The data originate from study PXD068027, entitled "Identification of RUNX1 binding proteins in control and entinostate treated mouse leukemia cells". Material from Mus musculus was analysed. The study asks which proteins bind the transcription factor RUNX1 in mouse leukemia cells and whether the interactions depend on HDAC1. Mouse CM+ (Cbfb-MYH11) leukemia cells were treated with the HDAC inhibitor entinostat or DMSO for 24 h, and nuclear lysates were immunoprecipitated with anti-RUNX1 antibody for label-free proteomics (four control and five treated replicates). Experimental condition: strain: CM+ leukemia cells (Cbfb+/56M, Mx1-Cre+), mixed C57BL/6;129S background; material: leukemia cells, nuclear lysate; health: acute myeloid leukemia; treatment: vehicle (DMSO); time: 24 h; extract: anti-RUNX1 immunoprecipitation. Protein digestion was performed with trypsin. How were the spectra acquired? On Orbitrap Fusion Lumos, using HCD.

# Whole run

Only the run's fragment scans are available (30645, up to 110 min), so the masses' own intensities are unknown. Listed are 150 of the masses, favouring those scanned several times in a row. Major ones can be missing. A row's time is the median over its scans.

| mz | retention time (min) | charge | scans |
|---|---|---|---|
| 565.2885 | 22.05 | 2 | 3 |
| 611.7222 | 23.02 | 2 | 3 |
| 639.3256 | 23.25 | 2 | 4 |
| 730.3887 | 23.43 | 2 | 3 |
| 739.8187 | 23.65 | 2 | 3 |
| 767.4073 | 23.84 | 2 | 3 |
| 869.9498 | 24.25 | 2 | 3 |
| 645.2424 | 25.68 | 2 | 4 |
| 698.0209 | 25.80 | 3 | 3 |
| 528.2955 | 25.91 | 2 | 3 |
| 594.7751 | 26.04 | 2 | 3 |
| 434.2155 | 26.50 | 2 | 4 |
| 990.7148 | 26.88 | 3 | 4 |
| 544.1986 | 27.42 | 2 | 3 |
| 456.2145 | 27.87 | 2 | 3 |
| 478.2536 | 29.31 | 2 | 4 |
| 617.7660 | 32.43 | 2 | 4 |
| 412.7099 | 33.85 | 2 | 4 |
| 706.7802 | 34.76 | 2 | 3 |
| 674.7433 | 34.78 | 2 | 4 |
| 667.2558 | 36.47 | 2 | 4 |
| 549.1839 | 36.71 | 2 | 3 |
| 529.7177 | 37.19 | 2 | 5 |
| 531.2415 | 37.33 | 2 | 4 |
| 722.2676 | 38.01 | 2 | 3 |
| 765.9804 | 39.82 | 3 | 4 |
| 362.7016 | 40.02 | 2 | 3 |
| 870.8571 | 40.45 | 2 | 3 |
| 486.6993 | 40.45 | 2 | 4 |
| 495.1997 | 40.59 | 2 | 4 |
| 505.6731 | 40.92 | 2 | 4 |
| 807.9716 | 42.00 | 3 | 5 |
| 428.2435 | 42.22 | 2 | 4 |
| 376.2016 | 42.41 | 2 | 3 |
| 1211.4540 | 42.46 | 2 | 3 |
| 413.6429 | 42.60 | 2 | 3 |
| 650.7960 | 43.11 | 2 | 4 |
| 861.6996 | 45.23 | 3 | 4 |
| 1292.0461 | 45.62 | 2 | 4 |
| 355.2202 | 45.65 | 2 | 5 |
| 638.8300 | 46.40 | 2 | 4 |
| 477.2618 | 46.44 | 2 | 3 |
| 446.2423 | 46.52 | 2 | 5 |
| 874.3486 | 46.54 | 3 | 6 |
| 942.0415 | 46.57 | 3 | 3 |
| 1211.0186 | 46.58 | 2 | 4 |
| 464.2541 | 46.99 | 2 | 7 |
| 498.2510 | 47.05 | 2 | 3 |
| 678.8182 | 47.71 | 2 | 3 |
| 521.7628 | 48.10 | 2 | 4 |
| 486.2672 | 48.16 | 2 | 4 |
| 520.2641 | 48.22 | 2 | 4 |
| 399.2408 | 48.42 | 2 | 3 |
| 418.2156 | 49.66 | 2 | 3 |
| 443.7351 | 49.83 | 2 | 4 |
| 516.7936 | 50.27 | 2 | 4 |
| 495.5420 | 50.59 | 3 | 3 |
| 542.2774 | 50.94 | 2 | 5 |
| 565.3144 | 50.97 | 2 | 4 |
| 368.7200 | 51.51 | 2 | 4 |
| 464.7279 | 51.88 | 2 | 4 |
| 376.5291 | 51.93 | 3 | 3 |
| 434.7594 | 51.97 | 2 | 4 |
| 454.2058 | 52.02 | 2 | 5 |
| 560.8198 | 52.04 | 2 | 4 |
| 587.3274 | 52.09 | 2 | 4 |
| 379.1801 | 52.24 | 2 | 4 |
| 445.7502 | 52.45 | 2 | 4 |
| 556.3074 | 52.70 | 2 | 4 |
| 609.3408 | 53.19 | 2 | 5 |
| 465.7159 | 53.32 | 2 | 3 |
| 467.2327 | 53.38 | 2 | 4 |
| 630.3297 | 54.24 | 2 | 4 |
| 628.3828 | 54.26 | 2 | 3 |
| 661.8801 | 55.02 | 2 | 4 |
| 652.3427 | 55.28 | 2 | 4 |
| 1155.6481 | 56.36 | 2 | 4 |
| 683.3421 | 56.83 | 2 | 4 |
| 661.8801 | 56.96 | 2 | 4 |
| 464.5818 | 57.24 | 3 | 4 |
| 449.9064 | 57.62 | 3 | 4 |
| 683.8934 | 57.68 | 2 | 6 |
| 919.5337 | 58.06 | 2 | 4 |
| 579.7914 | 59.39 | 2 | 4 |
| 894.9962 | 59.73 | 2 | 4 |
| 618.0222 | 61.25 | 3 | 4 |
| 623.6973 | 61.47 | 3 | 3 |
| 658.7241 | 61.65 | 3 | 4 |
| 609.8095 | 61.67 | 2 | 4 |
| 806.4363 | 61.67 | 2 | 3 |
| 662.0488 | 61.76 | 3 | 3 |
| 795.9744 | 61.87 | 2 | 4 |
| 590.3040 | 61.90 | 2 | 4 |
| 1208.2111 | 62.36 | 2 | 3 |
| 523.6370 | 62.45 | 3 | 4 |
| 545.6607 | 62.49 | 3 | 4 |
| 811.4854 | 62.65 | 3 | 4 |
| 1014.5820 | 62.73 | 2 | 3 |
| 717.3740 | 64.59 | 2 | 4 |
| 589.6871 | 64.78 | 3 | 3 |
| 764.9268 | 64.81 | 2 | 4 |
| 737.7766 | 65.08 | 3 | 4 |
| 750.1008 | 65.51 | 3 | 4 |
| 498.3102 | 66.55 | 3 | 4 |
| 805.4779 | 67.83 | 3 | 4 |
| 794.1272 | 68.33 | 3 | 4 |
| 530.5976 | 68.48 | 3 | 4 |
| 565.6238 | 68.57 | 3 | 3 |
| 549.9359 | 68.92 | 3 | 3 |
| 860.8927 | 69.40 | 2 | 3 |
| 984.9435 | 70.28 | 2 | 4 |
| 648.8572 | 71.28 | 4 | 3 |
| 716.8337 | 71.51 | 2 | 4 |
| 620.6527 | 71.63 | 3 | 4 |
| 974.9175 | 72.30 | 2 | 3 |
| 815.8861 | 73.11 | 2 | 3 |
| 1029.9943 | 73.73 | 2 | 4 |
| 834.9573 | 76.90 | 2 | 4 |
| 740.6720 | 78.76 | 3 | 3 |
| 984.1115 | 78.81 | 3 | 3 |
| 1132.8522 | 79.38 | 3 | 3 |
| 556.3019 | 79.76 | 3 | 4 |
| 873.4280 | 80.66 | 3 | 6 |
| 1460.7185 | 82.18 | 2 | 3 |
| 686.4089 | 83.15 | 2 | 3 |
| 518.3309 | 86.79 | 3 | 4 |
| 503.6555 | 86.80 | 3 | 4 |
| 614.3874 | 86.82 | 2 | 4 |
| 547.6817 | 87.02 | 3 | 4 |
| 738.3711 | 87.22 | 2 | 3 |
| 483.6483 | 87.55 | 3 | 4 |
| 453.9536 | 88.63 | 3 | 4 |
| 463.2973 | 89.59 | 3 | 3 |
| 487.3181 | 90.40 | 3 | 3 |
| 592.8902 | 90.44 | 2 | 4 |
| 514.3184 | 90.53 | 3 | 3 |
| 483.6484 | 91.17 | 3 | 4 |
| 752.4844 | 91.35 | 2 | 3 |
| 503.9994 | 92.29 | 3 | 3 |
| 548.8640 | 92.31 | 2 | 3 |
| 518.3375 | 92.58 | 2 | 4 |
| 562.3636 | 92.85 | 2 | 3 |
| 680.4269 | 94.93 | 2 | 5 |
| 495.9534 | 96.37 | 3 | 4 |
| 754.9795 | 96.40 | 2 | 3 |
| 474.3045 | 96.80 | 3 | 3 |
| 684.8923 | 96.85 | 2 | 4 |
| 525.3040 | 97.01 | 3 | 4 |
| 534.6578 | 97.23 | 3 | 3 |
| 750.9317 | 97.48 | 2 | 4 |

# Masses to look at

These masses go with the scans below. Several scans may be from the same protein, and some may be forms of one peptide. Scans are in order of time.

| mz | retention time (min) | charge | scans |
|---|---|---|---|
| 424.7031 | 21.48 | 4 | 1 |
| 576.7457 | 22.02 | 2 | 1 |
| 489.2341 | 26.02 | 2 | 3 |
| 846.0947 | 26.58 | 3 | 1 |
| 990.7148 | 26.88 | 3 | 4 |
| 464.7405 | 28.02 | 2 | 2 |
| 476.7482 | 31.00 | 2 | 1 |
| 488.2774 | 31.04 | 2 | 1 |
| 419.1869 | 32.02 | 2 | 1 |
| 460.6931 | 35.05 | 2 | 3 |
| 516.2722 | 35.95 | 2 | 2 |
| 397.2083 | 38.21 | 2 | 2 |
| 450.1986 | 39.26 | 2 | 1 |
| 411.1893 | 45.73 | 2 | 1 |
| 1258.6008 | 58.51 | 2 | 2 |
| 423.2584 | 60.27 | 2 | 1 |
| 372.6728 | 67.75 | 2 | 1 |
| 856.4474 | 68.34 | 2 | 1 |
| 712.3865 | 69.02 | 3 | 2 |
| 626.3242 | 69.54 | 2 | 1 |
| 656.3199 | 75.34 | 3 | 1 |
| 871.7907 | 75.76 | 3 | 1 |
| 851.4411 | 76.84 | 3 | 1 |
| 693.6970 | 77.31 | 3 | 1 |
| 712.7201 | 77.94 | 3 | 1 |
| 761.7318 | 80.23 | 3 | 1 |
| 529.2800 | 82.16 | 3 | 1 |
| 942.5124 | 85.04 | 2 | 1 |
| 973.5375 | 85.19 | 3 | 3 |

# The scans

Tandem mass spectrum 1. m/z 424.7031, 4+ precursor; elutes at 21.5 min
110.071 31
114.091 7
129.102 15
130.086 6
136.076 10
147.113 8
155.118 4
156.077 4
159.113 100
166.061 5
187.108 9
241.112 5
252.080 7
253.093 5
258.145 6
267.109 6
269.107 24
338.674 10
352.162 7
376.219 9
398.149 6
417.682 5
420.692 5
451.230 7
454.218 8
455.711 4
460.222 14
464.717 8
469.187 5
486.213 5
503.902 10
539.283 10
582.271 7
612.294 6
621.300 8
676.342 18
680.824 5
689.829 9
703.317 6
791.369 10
Interpretation: LLDHMQN[Deamidated]TPGFMYK, very low, 35%; or LLDHMQ[Deamidated]NTPGFMYK, very low, 5%; or anything else, low, 60%
Annotated peaks (best match): 110.07 [immonium H], 129.10 [y1-H2O], 130.09 [y1-NH3], 136.08 [immonium Y], 147.11 [y1]

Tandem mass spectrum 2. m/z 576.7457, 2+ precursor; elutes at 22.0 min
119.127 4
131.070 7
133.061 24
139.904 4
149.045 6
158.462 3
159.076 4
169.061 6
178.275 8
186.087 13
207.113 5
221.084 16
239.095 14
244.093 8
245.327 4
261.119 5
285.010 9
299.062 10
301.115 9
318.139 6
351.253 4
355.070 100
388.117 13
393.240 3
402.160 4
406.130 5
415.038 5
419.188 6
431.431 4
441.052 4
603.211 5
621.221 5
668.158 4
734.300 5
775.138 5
Interpretation: EEM[Oxidation]SQLTGQN, high, 99%
Annotated peaks: 133.06 [y1], 244.09 [y2-NH3], 261.12 [y2], 301.12 [y3-NH3], 318.14 [y3], 388.12 [b3-H2O], 402.16 [y4-NH3], 406.13 [b3], 419.19 [y4], 603.21 [b5-H2O], 621.22 [b5], 734.30 [b6]

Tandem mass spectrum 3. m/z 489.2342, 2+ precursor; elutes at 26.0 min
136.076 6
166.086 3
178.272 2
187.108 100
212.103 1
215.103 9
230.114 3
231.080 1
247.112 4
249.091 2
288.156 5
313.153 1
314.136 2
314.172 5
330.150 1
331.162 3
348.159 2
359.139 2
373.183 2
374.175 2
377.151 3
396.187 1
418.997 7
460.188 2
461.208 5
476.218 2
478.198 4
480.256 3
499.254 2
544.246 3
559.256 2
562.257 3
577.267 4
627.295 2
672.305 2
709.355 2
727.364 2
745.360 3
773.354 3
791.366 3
Interpretation: DVVM[Oxidation]TQTPA, high, 99%
Annotated peaks: 187.11 [y2], 212.10 [int. TQ-H2O], 215.10 [b2], 230.11 [int. TQ], 231.08 [int. M[Oxidation]T-H2O], 247.11 [int. VM[Oxidation]], 249.09 [int. M[Oxidation]T], 288.16 [y3], 313.15 [int. TQT-H2O], 314.17 [b3], 330.15 [int. VM[Oxidation]T-H2O], 331.16 [int. TQT], 348.16 [int. VM[Oxidation]T], 359.14 [int. M[Oxidation]TQ-H2O], 377.15 [int. M[Oxidation]TQ], 461.21 [b4], 476.22 [int. VM[Oxidation]TQ], 478.20 [int. M[Oxidation]TQT], 499.25 [y5-H2O], 544.25 [b5-H2O], 562.26 [b5], 672.31 [b6-H2O], 727.36 [b7-CH4SO], 745.36 [y7-H2O], 773.35 [b7-H2O], 791.37 [b7]

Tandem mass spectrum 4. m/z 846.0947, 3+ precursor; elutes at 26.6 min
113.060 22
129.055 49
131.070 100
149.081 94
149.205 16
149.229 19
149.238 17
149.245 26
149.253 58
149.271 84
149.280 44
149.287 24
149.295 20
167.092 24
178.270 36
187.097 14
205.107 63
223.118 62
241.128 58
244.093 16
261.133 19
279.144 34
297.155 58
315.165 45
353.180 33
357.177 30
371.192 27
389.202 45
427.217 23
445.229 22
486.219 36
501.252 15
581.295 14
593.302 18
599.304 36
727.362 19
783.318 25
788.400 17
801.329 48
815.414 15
Interpretation: APQAAGKIHTDFEKGFIMAEVM[Oxidation]K isolated at M+1, very low, 25%; or APQAAGKIHTDFEKGFIM[Oxidation]AEVMK isolated at M+1, very low, 5%; or AFSRGSSLTSHQNIHYYVVNAGK, very low, 5%; or anything else, medium, 65%
Annotated peaks (best match): 279.14 [b3-H2O], 297.16 [b3], 593.30 [y5]

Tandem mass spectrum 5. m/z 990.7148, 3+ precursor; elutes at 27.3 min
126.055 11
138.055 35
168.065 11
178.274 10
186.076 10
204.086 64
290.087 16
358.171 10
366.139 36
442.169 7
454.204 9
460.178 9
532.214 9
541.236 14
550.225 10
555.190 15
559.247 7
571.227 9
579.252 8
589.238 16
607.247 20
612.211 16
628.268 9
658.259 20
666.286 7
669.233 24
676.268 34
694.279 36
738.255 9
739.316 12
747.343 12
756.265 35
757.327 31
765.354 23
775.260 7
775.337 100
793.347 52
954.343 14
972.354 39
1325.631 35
Interpretation: no reliable match

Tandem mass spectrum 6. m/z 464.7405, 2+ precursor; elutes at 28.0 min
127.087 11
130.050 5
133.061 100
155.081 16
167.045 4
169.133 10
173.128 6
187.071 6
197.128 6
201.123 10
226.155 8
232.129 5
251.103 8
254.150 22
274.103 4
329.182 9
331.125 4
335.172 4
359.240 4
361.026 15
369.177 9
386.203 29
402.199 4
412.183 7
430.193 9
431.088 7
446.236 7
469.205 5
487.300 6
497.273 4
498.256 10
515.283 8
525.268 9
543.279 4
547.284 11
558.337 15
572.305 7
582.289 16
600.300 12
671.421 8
Interpretation: KDLQDPNV, very low, 30%; or anything else, medium, 70%
Annotated peaks: 232.13 [y2], 329.18 [y3], 572.31 [a5], 582.29 [b5-H2O], 600.30 [b5]

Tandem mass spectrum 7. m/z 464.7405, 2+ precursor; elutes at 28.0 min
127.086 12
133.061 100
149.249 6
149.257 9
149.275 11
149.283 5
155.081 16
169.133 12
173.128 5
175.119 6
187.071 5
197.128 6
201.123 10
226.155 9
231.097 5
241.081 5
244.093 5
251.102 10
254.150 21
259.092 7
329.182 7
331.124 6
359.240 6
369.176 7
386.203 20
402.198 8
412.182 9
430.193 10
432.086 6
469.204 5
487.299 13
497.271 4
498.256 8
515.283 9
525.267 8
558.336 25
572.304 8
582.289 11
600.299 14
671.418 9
Interpretation: not identified

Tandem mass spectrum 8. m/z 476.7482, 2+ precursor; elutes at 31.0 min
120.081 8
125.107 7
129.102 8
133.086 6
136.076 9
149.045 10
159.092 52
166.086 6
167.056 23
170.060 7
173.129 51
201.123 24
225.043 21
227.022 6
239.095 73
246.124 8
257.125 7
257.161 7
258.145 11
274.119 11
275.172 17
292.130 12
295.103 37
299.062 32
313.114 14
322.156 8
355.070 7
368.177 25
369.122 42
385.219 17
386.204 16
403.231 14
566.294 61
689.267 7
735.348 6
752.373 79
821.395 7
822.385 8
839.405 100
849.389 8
Interpretation: LSWYQQK, high, 99%
Annotated peaks: 129.10 [y1-H2O], 136.08 [immonium Y], 159.09 [immonium W], 173.13 [a2], 201.12 [b2], 246.12 [int. SW-CO], 257.13 [int. QQ], 257.16 [y2-H2O], 258.15 [y2-NH3], 274.12 [int. SW], 275.17 [y2], 292.13 [int. YQ], 368.18 [y5-NH3++], 385.22 [y3-H2O], 386.20 [y3-NH3], 403.23 [y3], 566.29 [y4], 735.35 [y5-NH3], 752.37 [y5], 821.40 [y6-H2O], 822.39 [y6-NH3], 839.41 [y6]

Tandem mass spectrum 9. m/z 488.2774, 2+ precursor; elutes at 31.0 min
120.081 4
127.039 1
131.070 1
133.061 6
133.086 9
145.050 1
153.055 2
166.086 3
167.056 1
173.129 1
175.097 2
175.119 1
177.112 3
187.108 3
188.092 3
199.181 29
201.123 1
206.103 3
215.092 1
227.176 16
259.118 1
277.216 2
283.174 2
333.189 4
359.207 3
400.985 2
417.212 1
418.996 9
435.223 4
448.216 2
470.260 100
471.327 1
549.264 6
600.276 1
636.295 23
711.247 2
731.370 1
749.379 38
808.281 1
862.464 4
Interpretation: LLLSTDSAR, high, 99%
Annotated peaks: 173.13 [int. LS-CO], 175.12 [y1], 199.18 [a2], 201.12 [int. LS], 227.18 [b2], 333.19 [y3], 448.22 [y4], 549.26 [y5], 636.30 [y6], 731.37 [y7-H2O], 749.38 [y7], 862.46 [y8]

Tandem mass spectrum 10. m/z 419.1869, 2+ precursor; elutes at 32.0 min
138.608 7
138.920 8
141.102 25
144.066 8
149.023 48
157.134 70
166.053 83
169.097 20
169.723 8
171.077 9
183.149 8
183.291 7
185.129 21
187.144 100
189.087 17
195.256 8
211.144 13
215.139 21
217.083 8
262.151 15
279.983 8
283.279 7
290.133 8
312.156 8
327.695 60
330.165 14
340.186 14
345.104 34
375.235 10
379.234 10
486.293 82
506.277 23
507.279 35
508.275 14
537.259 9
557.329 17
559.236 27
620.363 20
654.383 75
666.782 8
Interpretation: TLDNDIM[Oxidation], fairly high, 95%
Annotated peaks: 166.05 [y1], 187.14 [a2], 215.14 [b2], 312.16 [b3-H2O], 330.17 [b3], 345.10 [int. DND], 559.24 [b5]

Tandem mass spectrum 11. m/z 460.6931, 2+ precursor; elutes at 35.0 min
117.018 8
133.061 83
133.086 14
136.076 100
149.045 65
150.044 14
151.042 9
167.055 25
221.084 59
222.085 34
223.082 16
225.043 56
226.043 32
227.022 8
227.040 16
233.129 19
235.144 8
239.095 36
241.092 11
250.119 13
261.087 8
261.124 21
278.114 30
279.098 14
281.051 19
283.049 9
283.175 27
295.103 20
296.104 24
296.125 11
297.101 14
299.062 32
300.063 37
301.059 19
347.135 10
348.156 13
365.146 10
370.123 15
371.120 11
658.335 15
Interpretation: NYSPYYN, fairly high, 90%
Annotated peaks: 133.06 [y1], 136.08 [immonium Y], 250.12 [a2], 261.09 [b2-NH3], 278.11 [b2], 279.10 [y2-NH3], 296.13 [y2], 347.14 [b3-H2O], 348.16 [int. YSP], 365.15 [b3]

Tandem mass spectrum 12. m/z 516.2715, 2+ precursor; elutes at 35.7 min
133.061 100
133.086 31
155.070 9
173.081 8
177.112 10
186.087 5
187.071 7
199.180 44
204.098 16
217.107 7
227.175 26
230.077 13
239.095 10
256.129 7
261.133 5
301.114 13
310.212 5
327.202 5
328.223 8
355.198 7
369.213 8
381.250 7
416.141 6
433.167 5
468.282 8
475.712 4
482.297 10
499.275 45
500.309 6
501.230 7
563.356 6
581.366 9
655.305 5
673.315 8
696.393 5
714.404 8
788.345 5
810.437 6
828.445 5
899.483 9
Interpretation: ILTATVDNAN, high, 99%
Annotated peaks: 133.06 [y1], 186.09 [y2-H2O], 187.07 [y2-NH3], 199.18 [a2], 204.10 [y2], 227.18 [b2], 230.08 [int. DN], 301.11 [y3-NH3], 310.21 [b3-H2O], 328.22 [b3], 381.25 [b4-H2O], 416.14 [y4-NH3], 433.17 [y4], 482.30 [b5-H2O], 500.31 [b5], 581.37 [b6-H2O], 696.39 [b7-H2O], 714.40 [b7], 788.35 [y8-NH3], 810.44 [b8-H2O], 828.45 [b8], 899.48 [b9]

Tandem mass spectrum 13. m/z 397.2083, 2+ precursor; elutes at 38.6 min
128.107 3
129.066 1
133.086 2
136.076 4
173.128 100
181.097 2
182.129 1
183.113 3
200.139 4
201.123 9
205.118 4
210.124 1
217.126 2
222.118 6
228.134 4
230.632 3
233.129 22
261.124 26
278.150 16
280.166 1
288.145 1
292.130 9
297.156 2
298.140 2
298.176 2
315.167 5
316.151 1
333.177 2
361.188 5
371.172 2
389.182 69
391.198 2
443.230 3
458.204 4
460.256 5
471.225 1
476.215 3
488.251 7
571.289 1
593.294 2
Interpretation: VTPYGEK, low, 40%; or anything else, low, 60%
Annotated peaks: 136.08 [immonium Y], 173.13 [a2], 183.11 [b2-H2O], 201.12 [b2], 280.17 [b3-H2O], 288.15 [y5-H2O++], 298.18 [b3], 315.17 [y3-H2O], 316.15 [y3-NH3], 333.18 [y3], 443.23 [b4-H2O], 593.29 [y5]

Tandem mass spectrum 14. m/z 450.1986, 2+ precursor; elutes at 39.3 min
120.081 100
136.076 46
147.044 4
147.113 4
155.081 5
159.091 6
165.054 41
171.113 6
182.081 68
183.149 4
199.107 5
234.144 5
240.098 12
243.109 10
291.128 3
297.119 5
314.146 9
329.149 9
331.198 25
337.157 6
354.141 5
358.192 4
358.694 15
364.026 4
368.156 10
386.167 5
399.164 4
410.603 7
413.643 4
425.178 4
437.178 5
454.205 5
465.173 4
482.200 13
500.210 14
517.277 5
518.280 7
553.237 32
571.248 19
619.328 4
Interpretation: EQQNAFY, fairly high, 95%
Annotated peaks: 120.08 [immonium F], 136.08 [immonium Y], 182.08 [y1], 240.10 [b2-H2O], 243.11 [int. QN], 314.15 [int. QNA], 329.15 [y2], 368.16 [b3-H2O], 386.17 [b3], 482.20 [b4-H2O], 500.21 [b4], 553.24 [b5-H2O], 571.25 [b5]

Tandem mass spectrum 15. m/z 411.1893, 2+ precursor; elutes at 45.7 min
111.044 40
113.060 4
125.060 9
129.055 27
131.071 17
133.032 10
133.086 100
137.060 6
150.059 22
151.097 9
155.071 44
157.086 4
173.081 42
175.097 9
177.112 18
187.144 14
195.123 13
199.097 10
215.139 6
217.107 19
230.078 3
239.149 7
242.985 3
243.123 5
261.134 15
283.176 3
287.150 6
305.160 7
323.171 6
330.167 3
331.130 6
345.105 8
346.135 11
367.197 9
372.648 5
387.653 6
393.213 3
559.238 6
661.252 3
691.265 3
Interpretation: TLDNDIM, very low, 35%; or anything else, medium, 65%
Annotated peaks: 150.06 [y1], 187.14 [a2], 215.14 [b2], 330.17 [b3], 559.24 [b5]

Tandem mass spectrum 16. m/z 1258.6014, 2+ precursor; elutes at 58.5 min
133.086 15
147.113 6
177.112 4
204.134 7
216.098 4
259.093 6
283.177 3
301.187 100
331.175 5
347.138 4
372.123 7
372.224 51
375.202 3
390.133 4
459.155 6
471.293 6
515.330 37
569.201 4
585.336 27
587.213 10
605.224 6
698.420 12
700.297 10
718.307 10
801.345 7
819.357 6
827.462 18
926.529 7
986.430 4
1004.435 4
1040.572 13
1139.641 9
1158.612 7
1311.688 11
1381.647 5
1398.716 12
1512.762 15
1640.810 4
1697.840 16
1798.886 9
Interpretation: EEMSQLTGQNSGDVNVEINVAPGK, high, 99%
Annotated peaks: 147.11 [y1], 204.13 [y2], 216.10 [int. SQ], 259.09 [b2], 283.18 [y3-H2O], 301.19 [y3], 347.14 [int. MSQ], 372.12 [b3-H2O], 372.22 [y4], 390.13 [b3], 459.16 [b4-H2O], 471.29 [y5], 585.34 [y6], 587.21 [b5-H2O], 605.22 [b5], 698.42 [y7], 700.30 [b6-H2O], 718.31 [b6], 801.35 [b7-H2O], 819.36 [b7], 827.46 [y8], 926.53 [y9], 986.43 [b9-H2O], 1004.44 [b9], 1040.57 [y10], 1139.64 [y11], 1311.69 [y13], 1398.72 [y14], 1512.76 [y15], 1640.81 [y16], 1697.84 [y17], 1798.89 [y18]

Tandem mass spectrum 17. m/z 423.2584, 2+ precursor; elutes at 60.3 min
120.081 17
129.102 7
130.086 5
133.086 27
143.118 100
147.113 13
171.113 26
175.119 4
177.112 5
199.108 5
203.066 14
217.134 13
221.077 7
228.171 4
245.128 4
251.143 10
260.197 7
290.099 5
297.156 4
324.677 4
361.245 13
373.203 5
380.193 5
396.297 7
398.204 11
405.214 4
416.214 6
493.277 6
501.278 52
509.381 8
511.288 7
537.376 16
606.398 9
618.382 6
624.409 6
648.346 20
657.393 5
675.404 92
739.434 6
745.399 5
Interpretation: AVGGTVTIK, high, 99%
Annotated peaks: 129.10 [y1-H2O], 130.09 [y1-NH3], 143.12 [a2], 147.11 [y1], 171.11 [b2], 260.20 [y2], 361.25 [y3], 618.38 [y6], 657.39 [y7-H2O], 675.40 [y7]

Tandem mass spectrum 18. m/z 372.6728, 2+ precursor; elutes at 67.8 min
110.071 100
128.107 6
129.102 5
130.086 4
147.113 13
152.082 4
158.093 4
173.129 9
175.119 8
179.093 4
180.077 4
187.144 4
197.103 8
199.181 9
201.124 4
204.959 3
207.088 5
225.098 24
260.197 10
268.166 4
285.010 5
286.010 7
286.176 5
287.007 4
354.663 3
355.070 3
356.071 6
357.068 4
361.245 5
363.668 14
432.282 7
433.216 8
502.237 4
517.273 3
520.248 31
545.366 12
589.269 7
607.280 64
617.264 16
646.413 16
Interpretation: HSSGGGSR, high, 98%
Annotated peaks: 110.07 [immonium H], 158.09 [y1-NH3], 175.12 [y1], 197.10 [a2], 207.09 [b2-H2O], 225.10 [b2], 363.67 [p-H2O++], 433.22 [y5], 502.24 [y6-H2O], 520.25 [y6], 589.27 [y7-H2O], 607.28 [y7]

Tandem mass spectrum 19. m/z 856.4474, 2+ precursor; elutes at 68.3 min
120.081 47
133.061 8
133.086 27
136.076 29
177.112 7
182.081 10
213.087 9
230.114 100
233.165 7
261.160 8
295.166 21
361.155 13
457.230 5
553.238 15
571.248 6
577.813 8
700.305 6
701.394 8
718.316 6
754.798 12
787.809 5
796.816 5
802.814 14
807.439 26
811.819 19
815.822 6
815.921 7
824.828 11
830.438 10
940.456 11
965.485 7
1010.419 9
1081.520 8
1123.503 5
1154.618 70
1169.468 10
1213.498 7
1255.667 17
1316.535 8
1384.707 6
Interpretation: DLVEALERDIISQNP, medium, 70%; or anything else, very low, 30%
Annotated peaks: 213.09 [y2-NH3], 230.11 [y2], 457.23 [b4], 577.81 [b10++], 1154.62 [b10], 1255.67 [y11], 1384.71 [y12]

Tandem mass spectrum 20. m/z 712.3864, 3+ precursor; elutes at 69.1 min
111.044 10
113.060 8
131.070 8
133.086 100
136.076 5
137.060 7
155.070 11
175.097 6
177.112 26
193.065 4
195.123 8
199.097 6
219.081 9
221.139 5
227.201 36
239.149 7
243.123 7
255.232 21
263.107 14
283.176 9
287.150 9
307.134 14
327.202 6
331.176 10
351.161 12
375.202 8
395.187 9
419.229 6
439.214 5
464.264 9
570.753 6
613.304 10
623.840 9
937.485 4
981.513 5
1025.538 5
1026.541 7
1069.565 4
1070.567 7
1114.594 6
Interpretation: LFQVRASSSGATRAVEVMPK isolated at M+1, low, 40%; or anything else, low, 60%
Annotated peaks: 375.20 [y3], 937.49 [y18++]

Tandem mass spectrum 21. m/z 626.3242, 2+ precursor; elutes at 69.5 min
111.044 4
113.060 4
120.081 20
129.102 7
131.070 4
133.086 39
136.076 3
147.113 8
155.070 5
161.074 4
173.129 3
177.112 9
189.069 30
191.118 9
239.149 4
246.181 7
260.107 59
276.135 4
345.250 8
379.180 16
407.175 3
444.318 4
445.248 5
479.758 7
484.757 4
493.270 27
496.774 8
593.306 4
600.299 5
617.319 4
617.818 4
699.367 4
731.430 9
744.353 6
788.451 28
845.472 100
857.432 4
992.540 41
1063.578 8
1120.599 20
Interpretation: no confident match

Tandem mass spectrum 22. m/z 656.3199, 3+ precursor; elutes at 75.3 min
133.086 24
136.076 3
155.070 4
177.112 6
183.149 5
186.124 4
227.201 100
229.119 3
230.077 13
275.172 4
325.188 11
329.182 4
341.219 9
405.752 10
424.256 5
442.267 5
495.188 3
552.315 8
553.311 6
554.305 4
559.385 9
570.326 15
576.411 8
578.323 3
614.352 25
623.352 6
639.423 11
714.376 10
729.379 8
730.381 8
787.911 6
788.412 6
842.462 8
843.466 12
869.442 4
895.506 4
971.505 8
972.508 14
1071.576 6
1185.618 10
Interpretation: KALEQQ[Deamidated]M[Oxidation]ESHREAHQK, low, 40%; or KALEQQM[Oxidation]ESHREAHQK isolated at M+1, very low, 10%; or KALEQQM[Oxidation]ESHREAHQ[Deamidated]K, very low, 5%; or anything else, low, 45%
The 1 Da shift has two readings: isotope or deamidation.
Annotated peaks (best match): 275.17 [y2], 424.26 [b4-H2O], 442.27 [b4], 552.32 [b5-H2O], 570.33 [b5]

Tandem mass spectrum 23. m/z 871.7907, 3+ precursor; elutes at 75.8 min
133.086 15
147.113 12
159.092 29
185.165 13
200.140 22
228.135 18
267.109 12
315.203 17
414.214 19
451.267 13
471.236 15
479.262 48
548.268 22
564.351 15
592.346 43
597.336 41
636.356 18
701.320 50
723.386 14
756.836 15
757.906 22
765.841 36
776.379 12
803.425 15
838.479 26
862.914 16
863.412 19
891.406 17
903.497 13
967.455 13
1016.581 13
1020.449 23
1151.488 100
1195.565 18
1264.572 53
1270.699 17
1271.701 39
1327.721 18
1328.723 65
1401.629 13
Interpretation: TLPGTPVFSYGDELGLQGALPGQPAK, low, 60%; or anything else, low, 40%
Annotated peaks: 147.11 [y1], 200.14 [y2-H2O], 315.20 [y3], 597.34 [y6], 838.48 [y9]

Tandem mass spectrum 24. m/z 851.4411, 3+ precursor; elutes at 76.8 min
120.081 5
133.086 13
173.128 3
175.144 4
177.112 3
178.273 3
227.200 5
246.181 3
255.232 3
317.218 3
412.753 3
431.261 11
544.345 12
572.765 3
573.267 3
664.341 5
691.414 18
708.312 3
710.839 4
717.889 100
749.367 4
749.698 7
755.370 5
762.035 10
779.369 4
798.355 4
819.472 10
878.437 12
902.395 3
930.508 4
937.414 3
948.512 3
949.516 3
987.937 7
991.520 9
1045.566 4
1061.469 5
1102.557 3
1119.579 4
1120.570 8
Interpretation: LGEHNIN[Deamidated]VLEGNEQFIDAANIIK, medium, 80%; or anything else, very low, 20%
Annotated peaks: 120.08 [immonium F], 664.34 [b6], 710.84 [b13++], 779.37 [b7], 878.44 [b8], 991.52 [b9], 1102.56 [b10-H2O], 1120.57 [b10]

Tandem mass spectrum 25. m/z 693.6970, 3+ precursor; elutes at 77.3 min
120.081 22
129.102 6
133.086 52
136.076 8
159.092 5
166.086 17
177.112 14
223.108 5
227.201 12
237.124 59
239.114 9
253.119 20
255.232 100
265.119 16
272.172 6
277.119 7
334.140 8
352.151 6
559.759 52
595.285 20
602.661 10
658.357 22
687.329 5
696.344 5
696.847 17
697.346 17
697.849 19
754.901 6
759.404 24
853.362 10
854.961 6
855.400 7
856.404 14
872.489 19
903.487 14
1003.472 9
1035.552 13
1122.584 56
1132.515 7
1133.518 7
Interpretation: WSPSLDGPNPEKDPSVLIK, low, 60%; or anything else, low, 40%
Annotated peaks: 129.10 [y1-H2O], 159.09 [immonium W], 602.66 [y17+++], 754.90 [y14++], 854.96 [y16++], 903.49 [y17++]

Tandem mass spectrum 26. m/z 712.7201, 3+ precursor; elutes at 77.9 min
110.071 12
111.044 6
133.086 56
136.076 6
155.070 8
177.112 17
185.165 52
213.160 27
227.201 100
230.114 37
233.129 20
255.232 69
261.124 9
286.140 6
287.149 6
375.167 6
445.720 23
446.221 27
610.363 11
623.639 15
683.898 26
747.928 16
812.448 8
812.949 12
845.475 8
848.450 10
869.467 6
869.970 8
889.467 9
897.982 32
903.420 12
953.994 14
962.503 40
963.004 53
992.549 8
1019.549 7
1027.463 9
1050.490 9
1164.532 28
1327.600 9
Interpretation: VLEGNEQFIDAANIIKHPK, fairly high, 90%
Annotated peaks: 110.07 [immonium H], 185.17 [a2], 213.16 [b2], 610.36 [y11++], 683.90 [y12++], 747.93 [y13++], 812.45 [y14++], 812.95 [y14++ iso1], 869.47 [y15++], 869.97 [y15++ iso1], 889.47 [y16-NH3++], 897.98 [y16++], 953.99 [y17-NH3++], 962.50 [y17++], 963.00 [y17++ iso1]

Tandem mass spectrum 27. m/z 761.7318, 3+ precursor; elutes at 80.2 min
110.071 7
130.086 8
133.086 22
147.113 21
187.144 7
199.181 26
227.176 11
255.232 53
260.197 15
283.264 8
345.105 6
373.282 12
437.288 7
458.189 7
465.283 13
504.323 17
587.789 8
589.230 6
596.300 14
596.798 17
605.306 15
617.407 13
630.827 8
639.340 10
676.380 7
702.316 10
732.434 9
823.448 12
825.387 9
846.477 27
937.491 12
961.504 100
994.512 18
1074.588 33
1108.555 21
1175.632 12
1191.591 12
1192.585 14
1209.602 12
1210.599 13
Interpretation: IITHPNFNGNTLDNDIMLIK, high, 99%
Annotated peaks: 110.07 [immonium H], 130.09 [y1-NH3], 147.11 [y1], 187.14 [y3++], 199.18 [a2], 227.18 [b2], 260.20 [y2], 345.11 [int. DND], 373.28 [y3], 437.29 [a4], 458.19 [int. LDND], 465.28 [b4], 504.32 [y4], 596.30 [b11-H2O++], 596.80 [b11-NH3++], 605.31 [b11++], 617.41 [y5], 676.38 [b6], 732.43 [y6], 823.45 [b7], 825.39 [b15-NH3++], 846.48 [y7], 937.49 [b8], 961.50 [y8], 994.51 [b9], 1074.59 [y9], 1108.56 [b10], 1175.63 [y10], 1191.59 [b11-H2O], 1192.59 [b11-NH3], 1209.60 [b11], 1210.60 [b11 iso1]

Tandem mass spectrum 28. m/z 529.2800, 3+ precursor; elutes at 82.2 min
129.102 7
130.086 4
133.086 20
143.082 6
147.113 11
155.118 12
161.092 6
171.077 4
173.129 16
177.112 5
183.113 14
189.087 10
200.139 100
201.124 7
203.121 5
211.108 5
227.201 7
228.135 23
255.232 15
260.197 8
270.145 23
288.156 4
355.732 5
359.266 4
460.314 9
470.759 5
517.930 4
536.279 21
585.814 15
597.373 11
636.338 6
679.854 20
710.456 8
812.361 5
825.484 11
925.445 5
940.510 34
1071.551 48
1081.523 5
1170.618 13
Interpretation: NLSTVMDDIHTVLK, high, 99%
Annotated peaks: 129.10 [y1-H2O], 130.09 [y1-NH3], 147.11 [y1], 161.09 [int. ST-CO], 171.08 [int. ST-H2O], 173.13 [int. LS-CO], 183.11 [int. LS-H2O], 189.09 [int. ST], 200.14 [a2], 201.12 [int. LS], 211.11 [b2-NH3], 228.14 [b2], 260.20 [y2], 270.15 [int. STV-H2O], 288.16 [int. STV], 355.73 [y6++], 359.27 [y3], 460.31 [y4], 470.76 [y8++], 536.28 [y9++], 585.81 [y10++], 597.37 [y5], 636.34 [y11++], 679.85 [y12++], 710.46 [y6], 825.48 [y7], 940.51 [y8], 1071.55 [y9], 1170.62 [y10]

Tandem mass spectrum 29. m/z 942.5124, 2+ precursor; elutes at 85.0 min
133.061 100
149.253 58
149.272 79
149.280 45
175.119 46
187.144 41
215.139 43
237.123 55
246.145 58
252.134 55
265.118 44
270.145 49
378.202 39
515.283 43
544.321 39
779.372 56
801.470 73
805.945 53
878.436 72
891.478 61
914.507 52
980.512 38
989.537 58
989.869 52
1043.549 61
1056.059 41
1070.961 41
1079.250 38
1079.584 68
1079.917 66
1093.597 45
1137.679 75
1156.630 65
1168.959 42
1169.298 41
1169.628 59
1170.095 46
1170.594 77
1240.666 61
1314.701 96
Interpretation: IQSQISALEEQLQQIR, fairly high, 90%
Annotated peaks: 175.12 [y1], 544.32 [y4], 914.51 [y7], 1043.55 [y8], 1156.63 [y9], 1314.70 [y11]

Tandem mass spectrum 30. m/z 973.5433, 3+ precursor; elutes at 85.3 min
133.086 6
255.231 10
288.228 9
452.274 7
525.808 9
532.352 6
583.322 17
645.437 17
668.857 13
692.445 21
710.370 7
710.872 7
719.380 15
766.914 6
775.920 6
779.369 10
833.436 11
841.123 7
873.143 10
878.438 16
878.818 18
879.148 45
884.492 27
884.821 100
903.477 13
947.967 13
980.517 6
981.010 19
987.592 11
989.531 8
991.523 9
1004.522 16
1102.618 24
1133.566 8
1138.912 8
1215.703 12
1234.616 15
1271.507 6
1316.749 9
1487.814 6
Interpretation: WIGLDLVHGKPRDNKQAGVFEPTIVK isolated at M+1, low, 45%; or anything else, low, 55%
Annotated peaks: 452.27 [b4-H2O], 991.52 [b9], 1102.62 [b10-NH3], 1316.75 [y12], 1487.81 [b13]

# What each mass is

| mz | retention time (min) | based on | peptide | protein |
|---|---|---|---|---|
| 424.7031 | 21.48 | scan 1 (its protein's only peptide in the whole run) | LLDHMQN[Deamidated]TPGFMYK (only a guess) | Ddx18, if the peptide is right (rests on one peptide) |
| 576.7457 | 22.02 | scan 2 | EEM[Oxidation]SQLTGQN | KRT9 of Homo sapiens (or a close relative), a contaminant |
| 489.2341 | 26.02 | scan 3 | DVVM[Oxidation]TQTPA | - |
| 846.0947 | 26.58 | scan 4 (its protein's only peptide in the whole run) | APQAAGKIHTDFEKGFIMAEVM[Oxidation]K isolated at M+1 (only a guess) | Ola1, if the peptide is right (rests on one peptide) |
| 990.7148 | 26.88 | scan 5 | unknown | - |
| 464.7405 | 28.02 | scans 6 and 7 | KDLQDPNV (only a guess) | Tet1, if the peptide is right |
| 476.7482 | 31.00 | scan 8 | LSWYQQK | - |
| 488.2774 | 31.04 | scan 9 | LLLSTDSAR | Slc3a2 |
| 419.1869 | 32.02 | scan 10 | TLDNDIM[Oxidation] | Trypsin (P00761) of Sus scrofa, a contaminant |
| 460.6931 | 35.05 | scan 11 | NYSPYYN | KRT9 of Homo sapiens (or a close relative), a contaminant |
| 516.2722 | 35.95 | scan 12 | ILTATVDNAN | KRT14 of Homo sapiens (or a close relative), a contaminant |
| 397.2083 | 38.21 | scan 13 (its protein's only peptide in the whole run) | VTPYGEK (only a guess) | Kif1b, if the peptide is right (rests on one peptide) |
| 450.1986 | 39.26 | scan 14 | EQQNAFY | spa of Staphylococcus aureus, a contaminant |
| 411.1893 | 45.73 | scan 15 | TLDNDIM (only a guess) | Trypsin (P00761) of Sus scrofa, a contaminant, if the peptide is right |
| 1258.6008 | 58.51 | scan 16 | EEMSQLTGQNSGDVNVEINVAPGK | KRT9 of Homo sapiens (or a close relative), a contaminant |
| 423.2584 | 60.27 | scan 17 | AVGGTVTIK | - |
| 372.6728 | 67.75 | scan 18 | HSSGGGSR | KRT2 of Homo sapiens (or a close relative), a contaminant |
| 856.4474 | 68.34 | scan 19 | DLVEALERDIISQNP (uncertain) | Katna1, if the peptide is right |
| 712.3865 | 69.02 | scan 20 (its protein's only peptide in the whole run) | LFQVRASSSGATRAVEVMPK isolated at M+1 (only a guess) | Gsn, if the peptide is right (rests on one peptide) |
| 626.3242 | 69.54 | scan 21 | unknown | - |
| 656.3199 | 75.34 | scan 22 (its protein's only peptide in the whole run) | KALEQQ[Deamidated]M[Oxidation]ESHREAHQK (only a guess) | Kif5c, if the peptide is right (rests on one peptide) |
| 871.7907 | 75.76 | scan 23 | TLPGTPVFSYGDELGLQGALPGQPAK (uncertain) | Slc3a2, if the peptide is right |
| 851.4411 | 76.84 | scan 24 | LGEHNIN[Deamidated]VLEGNEQFIDAANIIK (uncertain) | Try10, if the peptide is right |
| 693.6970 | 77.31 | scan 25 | WSPSLDGPNPEKDPSVLIK (uncertain) | Ccar1, if the peptide is right |
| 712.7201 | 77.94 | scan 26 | VLEGNEQFIDAANIIKHPK | Try10 |
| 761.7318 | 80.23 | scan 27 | IITHPNFNGNTLDNDIMLIK | Trypsin (P00761) of Sus scrofa, a contaminant |
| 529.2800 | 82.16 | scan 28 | NLSTVMDDIHTVLK | Ccar1 |
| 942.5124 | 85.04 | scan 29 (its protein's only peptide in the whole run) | IQSQISALEEQLQQIR | Krt10 (or a close relative), a contaminant (rests on one peptide) |
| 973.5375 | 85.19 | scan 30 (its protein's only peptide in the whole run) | WIGLDLVHGKPRDNKQAGVFEPTIVK isolated at M+1 (only a guess) | Tcp1, if the peptide is right (rests on one peptide) |

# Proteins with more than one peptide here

- Scans 2, 11 and 16: 3 peptides of Keratin, type I cytoskeletal 9 (KRT9, P35527, Homo sapiens), a common contaminant. These scans cover residues 200-206 and 294-317 of its 623 residues.
- Scans 10 and 27: 2 peptides of Trypsin (P00761, Sus scrofa), a common contaminant. These scans cover residues 78-97 of its 231 residues. Scan 15 may belong here too.